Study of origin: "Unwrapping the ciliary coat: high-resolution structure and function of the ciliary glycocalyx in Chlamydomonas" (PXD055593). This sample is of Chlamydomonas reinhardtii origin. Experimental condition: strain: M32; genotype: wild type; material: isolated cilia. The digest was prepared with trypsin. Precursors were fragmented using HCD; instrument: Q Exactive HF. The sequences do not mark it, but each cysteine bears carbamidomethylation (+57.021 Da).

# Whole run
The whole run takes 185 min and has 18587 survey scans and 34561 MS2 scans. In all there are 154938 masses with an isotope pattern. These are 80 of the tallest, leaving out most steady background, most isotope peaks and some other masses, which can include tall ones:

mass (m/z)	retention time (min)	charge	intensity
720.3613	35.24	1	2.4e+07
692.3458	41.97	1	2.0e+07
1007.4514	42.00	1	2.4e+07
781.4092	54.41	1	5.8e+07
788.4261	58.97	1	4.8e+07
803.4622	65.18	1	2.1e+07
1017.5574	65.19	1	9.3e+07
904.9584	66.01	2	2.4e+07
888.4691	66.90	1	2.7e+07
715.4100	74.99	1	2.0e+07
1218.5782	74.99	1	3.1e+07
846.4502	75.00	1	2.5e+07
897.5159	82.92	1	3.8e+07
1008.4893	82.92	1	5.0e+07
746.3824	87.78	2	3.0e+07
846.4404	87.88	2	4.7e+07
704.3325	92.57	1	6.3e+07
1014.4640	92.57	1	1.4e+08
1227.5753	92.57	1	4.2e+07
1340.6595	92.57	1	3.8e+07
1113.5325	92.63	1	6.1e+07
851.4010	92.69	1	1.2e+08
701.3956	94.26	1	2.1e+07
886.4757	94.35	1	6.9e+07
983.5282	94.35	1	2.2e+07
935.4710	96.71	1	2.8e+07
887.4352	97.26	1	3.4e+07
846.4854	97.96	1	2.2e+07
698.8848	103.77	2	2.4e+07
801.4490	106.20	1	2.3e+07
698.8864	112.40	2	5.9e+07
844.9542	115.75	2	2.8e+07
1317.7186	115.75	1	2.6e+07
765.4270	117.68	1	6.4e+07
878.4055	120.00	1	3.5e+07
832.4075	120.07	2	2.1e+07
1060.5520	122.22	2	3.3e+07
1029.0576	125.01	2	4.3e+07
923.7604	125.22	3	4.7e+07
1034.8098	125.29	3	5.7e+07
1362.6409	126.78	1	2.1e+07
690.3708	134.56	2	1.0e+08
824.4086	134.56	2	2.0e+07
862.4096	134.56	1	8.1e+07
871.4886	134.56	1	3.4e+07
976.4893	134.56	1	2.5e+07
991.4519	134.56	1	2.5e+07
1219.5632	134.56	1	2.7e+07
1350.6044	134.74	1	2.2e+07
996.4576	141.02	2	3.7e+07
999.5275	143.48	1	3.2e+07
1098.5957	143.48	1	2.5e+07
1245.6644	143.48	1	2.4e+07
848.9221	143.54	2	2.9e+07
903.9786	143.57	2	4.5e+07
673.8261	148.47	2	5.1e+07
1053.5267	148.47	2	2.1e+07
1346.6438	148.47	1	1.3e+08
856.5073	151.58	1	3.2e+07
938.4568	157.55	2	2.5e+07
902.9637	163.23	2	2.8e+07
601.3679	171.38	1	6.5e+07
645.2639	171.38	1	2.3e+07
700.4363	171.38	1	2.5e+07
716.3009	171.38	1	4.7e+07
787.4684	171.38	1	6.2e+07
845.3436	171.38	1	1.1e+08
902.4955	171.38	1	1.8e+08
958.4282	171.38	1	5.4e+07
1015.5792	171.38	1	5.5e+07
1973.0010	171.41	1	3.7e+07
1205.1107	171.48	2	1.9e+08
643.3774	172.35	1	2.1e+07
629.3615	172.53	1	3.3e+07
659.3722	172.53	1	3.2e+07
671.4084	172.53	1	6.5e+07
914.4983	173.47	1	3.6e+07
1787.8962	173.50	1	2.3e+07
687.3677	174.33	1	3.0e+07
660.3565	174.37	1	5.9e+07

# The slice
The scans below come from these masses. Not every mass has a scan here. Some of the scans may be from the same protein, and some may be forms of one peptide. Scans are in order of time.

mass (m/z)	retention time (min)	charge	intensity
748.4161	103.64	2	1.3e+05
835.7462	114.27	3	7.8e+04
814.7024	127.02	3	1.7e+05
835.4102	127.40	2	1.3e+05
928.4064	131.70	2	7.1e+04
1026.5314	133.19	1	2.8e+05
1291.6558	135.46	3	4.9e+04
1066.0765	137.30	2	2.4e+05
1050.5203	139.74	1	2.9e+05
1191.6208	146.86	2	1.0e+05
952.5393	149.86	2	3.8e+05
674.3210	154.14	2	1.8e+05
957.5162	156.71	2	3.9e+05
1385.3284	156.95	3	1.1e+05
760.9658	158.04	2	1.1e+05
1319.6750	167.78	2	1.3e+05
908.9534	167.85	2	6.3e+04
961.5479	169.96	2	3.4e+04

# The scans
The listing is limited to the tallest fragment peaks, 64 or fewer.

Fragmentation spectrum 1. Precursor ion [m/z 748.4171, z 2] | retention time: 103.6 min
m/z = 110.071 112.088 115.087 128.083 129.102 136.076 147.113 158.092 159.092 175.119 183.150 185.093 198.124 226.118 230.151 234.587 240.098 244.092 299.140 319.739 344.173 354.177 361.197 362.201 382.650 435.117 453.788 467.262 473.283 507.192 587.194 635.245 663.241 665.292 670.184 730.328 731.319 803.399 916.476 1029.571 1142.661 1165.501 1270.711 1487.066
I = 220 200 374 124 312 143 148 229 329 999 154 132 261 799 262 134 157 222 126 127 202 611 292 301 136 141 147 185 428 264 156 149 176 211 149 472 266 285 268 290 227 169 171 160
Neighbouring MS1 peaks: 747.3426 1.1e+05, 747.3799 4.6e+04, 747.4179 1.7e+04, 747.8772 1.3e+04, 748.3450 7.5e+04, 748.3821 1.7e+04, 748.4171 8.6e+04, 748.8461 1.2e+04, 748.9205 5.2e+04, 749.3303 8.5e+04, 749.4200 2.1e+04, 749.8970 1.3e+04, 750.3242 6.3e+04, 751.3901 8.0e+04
Annotated peaks:
175.119: y1
473.283: y4
803.399: y8
916.476: y9
1029.571: y10
1142.661: y11
1270.711: y12
226.118: b2
354.177: b3
467.262: b4
158.092: y1-NH3
198.124: a2
244.092: int. DQ
112.088: immonium R-NH3
Call: PQQLLLASGDQAVR
ID confidence: 99%
Source protein: NACHT domain-containing protein (CHLRE_17g723450v5, A0A2K3CQG1)

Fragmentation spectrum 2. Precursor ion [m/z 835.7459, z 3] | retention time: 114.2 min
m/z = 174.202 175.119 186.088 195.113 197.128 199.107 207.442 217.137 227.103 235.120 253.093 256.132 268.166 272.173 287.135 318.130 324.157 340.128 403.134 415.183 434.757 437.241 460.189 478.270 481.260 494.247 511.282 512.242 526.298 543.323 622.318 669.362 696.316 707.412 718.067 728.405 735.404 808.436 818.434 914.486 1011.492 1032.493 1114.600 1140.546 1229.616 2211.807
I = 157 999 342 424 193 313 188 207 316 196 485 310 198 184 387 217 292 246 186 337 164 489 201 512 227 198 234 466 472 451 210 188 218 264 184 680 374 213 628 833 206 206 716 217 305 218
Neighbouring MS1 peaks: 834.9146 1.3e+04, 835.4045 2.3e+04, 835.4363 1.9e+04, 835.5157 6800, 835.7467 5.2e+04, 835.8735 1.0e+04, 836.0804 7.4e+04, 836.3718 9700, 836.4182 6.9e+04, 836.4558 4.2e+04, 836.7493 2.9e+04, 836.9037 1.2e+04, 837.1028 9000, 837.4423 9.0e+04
Annotated peaks:
175.119: y1
543.323: y5
728.405: y8
914.486: y9
1114.600: y11
1229.616: y12
195.113: b2
512.242: b5
696.316: b15++
526.298: y5-NH3
268.166: a3
186.088: int. GAG
256.132: int. PGT
287.135: int. TGQ
318.130: int. TTD
340.128: int. HDS
415.183: int. PTTD
Call: PPTTDVGAGGTGQHDSLWGGAPGTLR
ID confidence: 90%
Source protein: Deleted in lung and esophageal cancer protein 1 Ig-like domain-containing protein (CHLRE_06g296850v5, A0A2K3DQM4)

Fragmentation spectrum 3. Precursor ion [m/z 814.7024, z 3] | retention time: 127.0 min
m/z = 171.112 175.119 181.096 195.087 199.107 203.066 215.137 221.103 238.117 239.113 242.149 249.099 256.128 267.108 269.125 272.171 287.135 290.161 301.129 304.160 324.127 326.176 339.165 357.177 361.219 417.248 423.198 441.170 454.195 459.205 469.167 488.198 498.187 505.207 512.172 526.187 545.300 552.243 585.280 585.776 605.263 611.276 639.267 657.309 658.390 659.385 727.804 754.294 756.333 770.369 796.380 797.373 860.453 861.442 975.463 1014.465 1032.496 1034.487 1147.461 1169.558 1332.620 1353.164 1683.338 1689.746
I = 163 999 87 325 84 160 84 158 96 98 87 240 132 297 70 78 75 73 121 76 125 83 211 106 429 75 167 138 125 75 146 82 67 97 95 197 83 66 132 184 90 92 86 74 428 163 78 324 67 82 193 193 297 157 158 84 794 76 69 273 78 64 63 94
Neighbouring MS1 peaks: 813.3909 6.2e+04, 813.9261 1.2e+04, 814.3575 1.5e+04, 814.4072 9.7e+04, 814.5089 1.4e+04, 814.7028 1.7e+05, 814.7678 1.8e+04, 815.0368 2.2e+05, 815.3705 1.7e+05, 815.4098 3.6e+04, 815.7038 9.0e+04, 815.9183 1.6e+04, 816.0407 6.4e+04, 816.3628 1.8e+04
Annotated peaks: no assignments
Call: no peptide assigned

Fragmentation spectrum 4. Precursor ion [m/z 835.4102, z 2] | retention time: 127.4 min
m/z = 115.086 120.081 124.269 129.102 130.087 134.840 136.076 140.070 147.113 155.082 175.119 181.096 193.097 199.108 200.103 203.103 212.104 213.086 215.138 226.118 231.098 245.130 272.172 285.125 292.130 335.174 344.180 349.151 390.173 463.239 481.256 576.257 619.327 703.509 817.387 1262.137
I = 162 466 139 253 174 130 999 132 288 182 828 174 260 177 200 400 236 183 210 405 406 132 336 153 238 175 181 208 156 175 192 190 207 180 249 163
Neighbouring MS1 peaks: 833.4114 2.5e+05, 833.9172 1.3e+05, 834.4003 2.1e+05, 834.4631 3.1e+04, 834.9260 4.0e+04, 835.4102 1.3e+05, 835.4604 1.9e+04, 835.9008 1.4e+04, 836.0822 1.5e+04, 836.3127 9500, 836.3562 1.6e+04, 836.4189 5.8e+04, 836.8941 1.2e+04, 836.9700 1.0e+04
Annotated peaks: no assignments
Call: not identified

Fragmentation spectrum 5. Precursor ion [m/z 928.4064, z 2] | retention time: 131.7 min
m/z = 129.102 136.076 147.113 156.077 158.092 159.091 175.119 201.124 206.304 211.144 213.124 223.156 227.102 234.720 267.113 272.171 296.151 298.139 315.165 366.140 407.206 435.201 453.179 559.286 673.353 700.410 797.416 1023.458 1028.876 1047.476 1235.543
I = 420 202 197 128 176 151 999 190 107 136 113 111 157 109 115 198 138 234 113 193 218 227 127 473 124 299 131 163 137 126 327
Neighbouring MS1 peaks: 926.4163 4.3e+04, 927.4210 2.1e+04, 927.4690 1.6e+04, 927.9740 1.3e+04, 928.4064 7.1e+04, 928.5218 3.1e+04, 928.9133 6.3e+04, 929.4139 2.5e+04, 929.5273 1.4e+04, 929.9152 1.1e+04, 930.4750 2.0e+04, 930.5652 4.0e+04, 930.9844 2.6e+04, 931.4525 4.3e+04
Annotated peaks:
175.119: y1
559.286: y5
1023.458: y9
1235.543: y11
227.102: b2
298.139: b3
435.201: b4
158.092: y1-NH3
407.206: a4
159.091: immonium W
Call: PEAHWPDFAMDAPTDR
ID confidence: 90%
Source protein: Deleted in lung and esophageal cancer protein 1 Ig-like domain-containing protein (CHLRE_06g296850v5, A0A2K3DQM4)

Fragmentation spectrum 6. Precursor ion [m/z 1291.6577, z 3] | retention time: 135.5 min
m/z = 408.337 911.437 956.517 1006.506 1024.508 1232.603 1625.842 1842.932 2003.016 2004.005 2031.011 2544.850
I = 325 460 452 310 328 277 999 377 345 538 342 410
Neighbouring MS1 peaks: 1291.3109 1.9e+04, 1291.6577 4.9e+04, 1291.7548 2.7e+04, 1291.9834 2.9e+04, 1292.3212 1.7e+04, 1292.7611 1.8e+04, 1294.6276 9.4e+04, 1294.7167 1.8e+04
Annotated peaks:
956.517: y8
1625.842: y15
2003.016: y18
1024.508: b10
1006.506: b10-H2O
2004.005: y18 M+1
Call: HTDSSLAQALPPPDTTHVTFEPSSGVLEPNQELTVR at M+2
ID confidence: 60%
Not ruled out: anything else (confidence 40%)
Source protein: Deleted in lung and esophageal cancer protein 1 Ig-like domain-containing protein (CHLRE_06g296850v5, A0A2K3DQM4), if the peptide is right

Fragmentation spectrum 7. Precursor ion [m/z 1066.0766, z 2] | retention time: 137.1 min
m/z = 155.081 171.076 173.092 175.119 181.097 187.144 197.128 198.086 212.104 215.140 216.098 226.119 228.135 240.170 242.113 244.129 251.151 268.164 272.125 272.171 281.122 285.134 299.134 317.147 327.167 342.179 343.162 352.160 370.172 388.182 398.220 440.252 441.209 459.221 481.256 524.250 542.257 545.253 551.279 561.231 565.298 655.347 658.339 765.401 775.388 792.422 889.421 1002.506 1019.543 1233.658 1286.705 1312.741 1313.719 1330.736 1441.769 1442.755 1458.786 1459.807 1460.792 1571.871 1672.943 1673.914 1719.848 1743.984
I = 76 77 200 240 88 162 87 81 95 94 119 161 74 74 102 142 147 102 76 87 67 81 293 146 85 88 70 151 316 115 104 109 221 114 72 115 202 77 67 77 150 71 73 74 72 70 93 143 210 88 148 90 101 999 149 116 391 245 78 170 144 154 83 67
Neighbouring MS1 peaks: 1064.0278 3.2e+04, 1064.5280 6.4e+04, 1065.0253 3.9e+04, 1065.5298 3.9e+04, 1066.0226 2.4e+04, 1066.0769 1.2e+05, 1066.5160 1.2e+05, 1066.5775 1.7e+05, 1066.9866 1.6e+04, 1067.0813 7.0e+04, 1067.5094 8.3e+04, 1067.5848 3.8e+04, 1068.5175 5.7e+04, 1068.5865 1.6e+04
Annotated peaks:
175.119: y1
1672.943: y17
1743.984: y18
173.092: b2
317.147: b4
388.182: b5
459.221: b6
155.081: b2-H2O
242.113: b3-H2O
299.134: b4-H2O
370.172: b5-H2O
441.209: b6-H2O
198.086: int. SGA-H2O
216.098: int. SGA
226.119: int. TAA-H2O
244.129: int. TAA
272.125: int. AAE
343.162: int. AAAE
Call: ATSGAAAEGKVTAAAASLVSELR
ID confidence: 60%
Not ruled out: anything else (confidence 40%)
Source protein: Uncharacterized protein (CHLRE_03g187750v5, A0A2K3DY42), if the peptide is right

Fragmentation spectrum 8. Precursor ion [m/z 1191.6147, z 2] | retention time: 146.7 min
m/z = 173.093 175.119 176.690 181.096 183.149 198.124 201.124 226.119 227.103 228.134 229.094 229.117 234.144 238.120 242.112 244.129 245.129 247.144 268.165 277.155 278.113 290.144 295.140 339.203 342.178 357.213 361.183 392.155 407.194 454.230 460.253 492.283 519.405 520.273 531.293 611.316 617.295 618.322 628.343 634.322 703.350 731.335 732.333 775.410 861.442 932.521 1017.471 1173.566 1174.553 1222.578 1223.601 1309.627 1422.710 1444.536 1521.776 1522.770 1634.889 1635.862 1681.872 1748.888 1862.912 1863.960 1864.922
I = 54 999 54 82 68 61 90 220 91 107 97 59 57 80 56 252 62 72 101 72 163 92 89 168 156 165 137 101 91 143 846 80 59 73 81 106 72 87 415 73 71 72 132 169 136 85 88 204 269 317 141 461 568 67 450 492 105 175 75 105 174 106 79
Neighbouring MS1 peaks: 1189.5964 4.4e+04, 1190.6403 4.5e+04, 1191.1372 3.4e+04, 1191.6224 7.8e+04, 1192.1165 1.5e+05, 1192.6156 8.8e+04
Annotated peaks:
175.119: y1
290.144: y2
361.183: y3
531.293: y5
628.343: y6
775.410: y7
1222.578: y12
1309.627: y13
1422.710: y14
1521.776: y15
1634.889: y16
1748.888: y17
1862.912: y18
244.129: b2
357.213: b3
520.273: b4
634.322: b5
861.442: b7
611.316: y6-NH3
703.350: y14-NH3++
226.119: b2-H2O
227.103: b2-NH3
339.203: b3-H2O
617.295: b5-NH3
731.335: b6-NH3
492.283: a4
201.124: int. LS
228.134: int. NI
229.094: int. NN
229.117: int. DL
245.129: int. FP
268.165: int. PGI
277.155: int. LY
278.113: int. YN
342.178: int. NNI
392.155: int. YNN
454.230: int. PGIAD
1522.770: y15 M+1
Call: KDLYNNIVLSGGTTMFPGIADR
ID confidence: 99%
Source protein: Actin (P53498)

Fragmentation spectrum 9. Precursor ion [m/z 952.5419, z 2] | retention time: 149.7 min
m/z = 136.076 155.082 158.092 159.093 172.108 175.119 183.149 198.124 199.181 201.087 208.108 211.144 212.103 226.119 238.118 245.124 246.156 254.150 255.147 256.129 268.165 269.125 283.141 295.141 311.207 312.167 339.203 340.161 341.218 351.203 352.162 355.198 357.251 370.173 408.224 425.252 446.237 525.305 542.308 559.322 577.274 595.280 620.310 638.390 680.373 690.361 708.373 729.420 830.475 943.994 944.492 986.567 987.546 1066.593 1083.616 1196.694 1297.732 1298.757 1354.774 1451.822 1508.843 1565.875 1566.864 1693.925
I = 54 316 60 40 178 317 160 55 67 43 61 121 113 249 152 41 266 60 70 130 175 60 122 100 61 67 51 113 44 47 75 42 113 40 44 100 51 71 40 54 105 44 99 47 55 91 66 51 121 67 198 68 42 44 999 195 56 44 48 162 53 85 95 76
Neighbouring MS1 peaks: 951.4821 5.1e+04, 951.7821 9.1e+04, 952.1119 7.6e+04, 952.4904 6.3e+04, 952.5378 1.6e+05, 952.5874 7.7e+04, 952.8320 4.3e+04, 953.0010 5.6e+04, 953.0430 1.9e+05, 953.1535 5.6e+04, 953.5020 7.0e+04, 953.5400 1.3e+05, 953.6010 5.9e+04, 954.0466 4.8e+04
Annotated peaks:
175.119: y1
246.156: y2
446.237: y4
559.322: y5
729.420: y7
830.475: y8
986.567: y10
1083.616: y11
542.308: y11++
1196.694: y12
1354.774: y14
1451.822: y15
1508.843: y16
1565.875: y17
1693.925: y19
211.144: b2
268.165: b3
339.203: b4
708.373: b9
158.092: y1-NH3
1066.593: y11-NH3
690.361: b9-H2O
183.149: a2
311.207: a4
680.373: a9
155.082: int. PG
201.087: int. AE
212.103: int. GGP
226.119: int. PGA
238.118: int. PGT-H2O
254.150: int. PGV
256.129: int. PGT
269.125: int. GGPG
283.141: int. PGAG
340.161: int. PGAGG
355.198: int. PGVT
525.305: int. PGVTGI
Call: LPGAGGPGTLPGVTGIIAEAR
ID confidence: 99%
Source protein: Deleted in lung and esophageal cancer protein 1 Ig-like domain-containing protein (CHLRE_06g296850v5, A0A2K3DQM4)

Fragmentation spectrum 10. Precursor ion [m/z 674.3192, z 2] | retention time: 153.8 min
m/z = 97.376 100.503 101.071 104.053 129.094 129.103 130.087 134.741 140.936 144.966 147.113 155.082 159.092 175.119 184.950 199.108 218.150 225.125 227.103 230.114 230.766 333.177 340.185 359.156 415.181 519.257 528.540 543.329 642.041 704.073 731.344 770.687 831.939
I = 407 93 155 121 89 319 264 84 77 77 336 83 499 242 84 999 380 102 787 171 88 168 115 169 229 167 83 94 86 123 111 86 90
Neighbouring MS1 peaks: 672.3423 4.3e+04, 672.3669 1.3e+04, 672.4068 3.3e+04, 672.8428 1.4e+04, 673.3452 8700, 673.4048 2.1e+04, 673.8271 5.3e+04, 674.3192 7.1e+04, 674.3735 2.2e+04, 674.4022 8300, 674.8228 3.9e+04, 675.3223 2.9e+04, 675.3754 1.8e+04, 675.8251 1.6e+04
Annotated peaks: no assignments
Call: no peptide assigned

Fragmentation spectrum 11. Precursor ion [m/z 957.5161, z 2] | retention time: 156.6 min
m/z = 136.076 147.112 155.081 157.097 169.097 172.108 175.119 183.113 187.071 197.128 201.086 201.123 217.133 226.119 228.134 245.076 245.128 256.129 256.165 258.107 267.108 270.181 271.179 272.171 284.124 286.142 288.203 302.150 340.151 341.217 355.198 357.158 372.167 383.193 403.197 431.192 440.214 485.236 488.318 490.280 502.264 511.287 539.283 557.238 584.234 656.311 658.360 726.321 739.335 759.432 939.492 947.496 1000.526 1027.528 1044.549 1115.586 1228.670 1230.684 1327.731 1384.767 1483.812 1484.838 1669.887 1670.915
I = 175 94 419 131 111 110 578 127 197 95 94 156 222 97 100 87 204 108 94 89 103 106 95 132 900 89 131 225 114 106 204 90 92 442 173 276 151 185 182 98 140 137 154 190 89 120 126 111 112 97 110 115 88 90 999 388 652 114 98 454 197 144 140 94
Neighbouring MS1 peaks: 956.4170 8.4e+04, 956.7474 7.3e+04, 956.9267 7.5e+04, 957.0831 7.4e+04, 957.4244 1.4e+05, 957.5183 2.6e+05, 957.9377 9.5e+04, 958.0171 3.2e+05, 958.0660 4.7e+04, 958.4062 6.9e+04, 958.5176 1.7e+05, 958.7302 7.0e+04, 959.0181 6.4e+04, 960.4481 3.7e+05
Annotated peaks:
175.119: y1
288.203: y2
488.318: y4
759.432: y7
947.496: y9
1044.549: y10
1115.586: y11
1228.670: y12
1327.731: y13
1384.767: y14
1669.887: y17
245.128: b2
302.150: b3
431.192: b4
271.179: y2-NH3
1027.528: y10-NH3
217.133: a2
403.197: a4
155.081: int. PG
157.097: int. VG
169.097: int. AP
183.113: int. VT-H2O
187.071: int. GE
201.086: int. AE
201.123: int. VT
226.119: int. APG
256.165: int. VGV
270.181: int. GVL
284.124: int. PGE
286.142: int. GEV
341.217: int. GVLA
357.158: int. APGM
383.193: int. PGEV
440.214: int. PGEVG
539.283: int. PGEVGV
557.238: int. PGMAAE
Call: FPGEVGVLAPGMAAEVTLR
ID confidence: 99%
Source protein: Deleted in lung and esophageal cancer protein 1 Ig-like domain-containing protein (CHLRE_06g296850v5, A0A2K3DQM4)

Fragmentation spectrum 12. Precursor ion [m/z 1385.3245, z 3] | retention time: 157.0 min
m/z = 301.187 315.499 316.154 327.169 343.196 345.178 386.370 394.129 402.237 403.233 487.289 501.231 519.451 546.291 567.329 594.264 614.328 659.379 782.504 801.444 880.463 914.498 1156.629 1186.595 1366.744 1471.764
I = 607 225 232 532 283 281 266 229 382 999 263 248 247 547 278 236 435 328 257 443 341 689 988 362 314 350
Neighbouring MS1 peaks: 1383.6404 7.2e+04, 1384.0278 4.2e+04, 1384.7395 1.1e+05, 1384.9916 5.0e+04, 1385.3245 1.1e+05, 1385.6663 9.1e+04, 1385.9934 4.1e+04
Annotated peaks:
301.187: y3
402.237: y4
546.291: y6
659.379: y7
801.444: y9
1186.595: y13
345.178: b4
880.463: b9
1471.764: b14
327.169: b4-H2O
316.154: int. DVT
394.129: int. YDD
Call: VSSAIHGLDVTYDLLTQEQYDDYMAHDQAAAALGSTGPK at M+2
ID confidence: 40%
Not ruled out: VSSAIHGLDVTYDLLTQ[Deamidated]EQYDDYMAHDQAAAALGSTGPK at M+1 (confidence 10%); VSSAIHGLDVTYDLLTQEQ[Deamidated]YDDYMAHDQAAAALGSTGPK at M+1 (confidence 5%); anything else (confidence 45%)
The extra dalton could be deamidation or an isotope peak.
Source protein: Deleted in lung and esophageal cancer protein 1 Ig-like domain-containing protein (CHLRE_06g296850v5, A0A2K3DQM4), if the peptide is right

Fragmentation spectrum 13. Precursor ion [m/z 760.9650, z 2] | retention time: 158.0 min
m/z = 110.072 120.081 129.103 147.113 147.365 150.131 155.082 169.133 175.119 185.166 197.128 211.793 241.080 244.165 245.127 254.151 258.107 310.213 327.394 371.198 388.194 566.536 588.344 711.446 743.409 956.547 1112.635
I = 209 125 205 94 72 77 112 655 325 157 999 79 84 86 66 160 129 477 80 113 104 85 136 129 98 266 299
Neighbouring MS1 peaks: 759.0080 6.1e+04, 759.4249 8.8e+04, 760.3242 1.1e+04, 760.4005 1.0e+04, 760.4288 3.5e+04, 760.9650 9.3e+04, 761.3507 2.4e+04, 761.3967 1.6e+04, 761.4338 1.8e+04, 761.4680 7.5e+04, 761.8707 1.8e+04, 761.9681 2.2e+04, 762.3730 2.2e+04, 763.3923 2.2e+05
Annotated peaks:
175.119: y1
711.446: y6
956.547: y9
1112.635: y11
197.128: b2
310.213: b3
169.133: a2
Call: PVLVGVSGTPLVVQR
ID confidence: 90%
Source protein: Deleted in lung and esophageal cancer protein 1 Ig-like domain-containing protein (CHLRE_06g296850v5, A0A2K3DQM4)

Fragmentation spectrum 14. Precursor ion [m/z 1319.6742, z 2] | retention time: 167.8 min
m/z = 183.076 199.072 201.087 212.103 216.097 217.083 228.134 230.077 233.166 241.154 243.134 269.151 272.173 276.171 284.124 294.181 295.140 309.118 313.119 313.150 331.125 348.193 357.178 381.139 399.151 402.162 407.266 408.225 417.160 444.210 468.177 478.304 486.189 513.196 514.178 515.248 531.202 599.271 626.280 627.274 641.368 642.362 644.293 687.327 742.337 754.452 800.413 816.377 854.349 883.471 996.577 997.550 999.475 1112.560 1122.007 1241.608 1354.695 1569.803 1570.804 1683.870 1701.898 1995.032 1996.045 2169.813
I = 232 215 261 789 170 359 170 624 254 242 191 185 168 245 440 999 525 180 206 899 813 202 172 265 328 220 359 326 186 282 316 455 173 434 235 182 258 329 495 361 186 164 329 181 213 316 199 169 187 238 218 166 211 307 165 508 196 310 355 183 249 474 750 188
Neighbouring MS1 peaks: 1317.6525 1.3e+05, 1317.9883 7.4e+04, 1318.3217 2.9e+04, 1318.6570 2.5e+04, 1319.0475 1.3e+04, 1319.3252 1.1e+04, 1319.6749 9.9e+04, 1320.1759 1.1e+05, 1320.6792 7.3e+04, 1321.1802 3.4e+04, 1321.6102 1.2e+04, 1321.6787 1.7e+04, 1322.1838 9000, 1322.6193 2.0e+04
Annotated peaks:
294.181: y2
407.266: y3
478.304: y4
641.368: y5
754.452: y6
996.577: y8
1569.803: y13
1995.032: y17
201.087: b2
417.160: b4
531.202: b5
644.293: b6
999.475: b18++
276.171: y2-H2O
883.471: y15-H2O++
183.076: b2-H2O
284.124: b3-H2O
399.151: b4-H2O
513.196: b5-H2O
514.178: b5-NH3
626.280: b6-H2O
627.274: b6-NH3
295.140: int. PNT-H2O
313.150: int. PNT
331.125: int. TDN
348.193: int. LYA
402.162: int. ATDN
444.210: int. TDNL
1570.804: y13 M+1
1996.045: y17 M+1
Call: EATDNLPNTLSNDEKLELYALFK
ID confidence: 99%
Source protein: Uncharacterized protein (CHLRE_02g118850v5, A8JGS4)

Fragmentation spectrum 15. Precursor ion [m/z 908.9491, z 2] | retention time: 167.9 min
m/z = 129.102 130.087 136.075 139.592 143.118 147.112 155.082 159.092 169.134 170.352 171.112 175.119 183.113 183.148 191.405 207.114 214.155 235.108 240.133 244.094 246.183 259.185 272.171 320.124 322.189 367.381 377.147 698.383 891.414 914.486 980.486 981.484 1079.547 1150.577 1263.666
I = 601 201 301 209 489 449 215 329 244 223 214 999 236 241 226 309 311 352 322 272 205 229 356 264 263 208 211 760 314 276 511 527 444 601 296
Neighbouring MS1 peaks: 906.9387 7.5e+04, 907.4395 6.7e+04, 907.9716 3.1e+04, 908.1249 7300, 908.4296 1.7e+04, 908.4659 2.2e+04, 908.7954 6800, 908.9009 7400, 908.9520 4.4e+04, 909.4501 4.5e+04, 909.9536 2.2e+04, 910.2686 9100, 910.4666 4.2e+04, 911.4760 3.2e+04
Annotated peaks:
175.119: y1
322.189: y2
980.486: y9
1079.547: y10
1150.577: y11
1263.666: y12
320.124: b3
981.484: y9 M+1
Call: GDFSFLAVTEATAGQFR
ID confidence: 90%
Source protein: NACHT domain-containing protein (CHLRE_17g723450v5, A0A2K3CQG1)

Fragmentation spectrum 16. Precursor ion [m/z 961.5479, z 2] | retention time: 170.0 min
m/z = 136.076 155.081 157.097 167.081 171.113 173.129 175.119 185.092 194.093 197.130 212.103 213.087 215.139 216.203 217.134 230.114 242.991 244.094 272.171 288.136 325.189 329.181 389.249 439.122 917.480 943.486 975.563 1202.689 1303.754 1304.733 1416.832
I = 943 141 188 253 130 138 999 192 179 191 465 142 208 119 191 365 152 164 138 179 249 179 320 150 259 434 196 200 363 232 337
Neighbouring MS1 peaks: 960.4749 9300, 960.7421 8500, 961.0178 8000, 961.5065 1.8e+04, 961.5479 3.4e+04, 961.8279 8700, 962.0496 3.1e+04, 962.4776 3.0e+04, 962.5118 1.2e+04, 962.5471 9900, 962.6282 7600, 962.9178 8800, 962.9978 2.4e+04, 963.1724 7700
Annotated peaks:
175.119: y1
975.563: y8
1202.689: y10
1416.832: y12
230.114: b2
212.103: b2-H2O
213.087: b2-NH3
325.189: b3-H2O
197.130: int. PV
215.139: int. TL
329.181: int. LTN
136.076: immonium Y
Call: QTLYLTNLSQLPVLYR
ID confidence: 90%
Source protein: Deleted in lung and esophageal cancer protein 1 Ig-like domain-containing protein (CHLRE_06g296850v5, A0A2K3DQM4)

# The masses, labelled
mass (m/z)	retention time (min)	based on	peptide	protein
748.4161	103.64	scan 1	PQQLLLASGDQAVR	NACHT domain-containing protein (A0A2K3CQG1)
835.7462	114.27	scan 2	PPTTDVGAGGTGQHDSLWGGAPGTLR	Deleted in lung and esophageal cancer protein 1 Ig-like domain-containing protein (A0A2K3DQM4)
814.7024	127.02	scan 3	unknown	-
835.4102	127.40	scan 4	unknown	-
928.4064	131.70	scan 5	PEAHWPDFAMDAPTDR	Deleted in lung and esophageal cancer protein 1 Ig-like domain-containing protein (A0A2K3DQM4)
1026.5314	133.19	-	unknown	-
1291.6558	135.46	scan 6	HTDSSLAQALPPPDTTHVTFEPSSGVLEPNQELTVR at M+2 (uncertain)	Deleted in lung and esophageal cancer protein 1 Ig-like domain-containing protein (A0A2K3DQM4), if the peptide is right
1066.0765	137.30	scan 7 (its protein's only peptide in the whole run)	ATSGAAAEGKVTAAAASLVSELR (uncertain)	Uncharacterized protein (A0A2K3DY42), if the peptide is right (rests on one peptide)
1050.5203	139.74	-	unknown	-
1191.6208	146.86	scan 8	KDLYNNIVLSGGTTMFPGIADR	Actin (P53498)
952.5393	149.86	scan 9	LPGAGGPGTLPGVTGIIAEAR	Deleted in lung and esophageal cancer protein 1 Ig-like domain-containing protein (A0A2K3DQM4)
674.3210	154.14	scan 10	unknown	-
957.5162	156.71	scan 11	FPGEVGVLAPGMAAEVTLR	Deleted in lung and esophageal cancer protein 1 Ig-like domain-containing protein (A0A2K3DQM4)
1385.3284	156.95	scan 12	VSSAIHGLDVTYDLLTQEQYDDYMAHDQAAAALGSTGPK at M+2 (only a guess)	Deleted in lung and esophageal cancer protein 1 Ig-like domain-containing protein (A0A2K3DQM4), if the peptide is right
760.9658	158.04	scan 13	PVLVGVSGTPLVVQR	Deleted in lung and esophageal cancer protein 1 Ig-like domain-containing protein (A0A2K3DQM4)
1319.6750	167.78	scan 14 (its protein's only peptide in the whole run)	EATDNLPNTLSNDEKLELYALFK	Uncharacterized protein (A8JGS4) (rests on one peptide)
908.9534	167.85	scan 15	GDFSFLAVTEATAGQFR	NACHT domain-containing protein (A0A2K3CQG1)
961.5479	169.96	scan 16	QTLYLTNLSQLPVLYR	Deleted in lung and esophageal cancer protein 1 Ig-like domain-containing protein (A0A2K3DQM4)

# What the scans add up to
- Scans 1 and 15: 2 peptides of NACHT domain-containing protein (CHLRE_17g723450v5, A0A2K3CQG1). These scans cover residues 1293-1306 and 1665-1681 of its 1807 residues.
- Scans 2, 5, 9, 11, 13 and 16: 6 peptides of Deleted in lung and esophageal cancer protein 1 Ig-like domain-containing protein (CHLRE_06g296850v5, A0A2K3DQM4). These scans cover residues 342-360, 431-446, 1140-1155, 1586-1600, 1661-1686 and 2120-2140 of its 2215 residues. Scans 6 and 12 may belong here too.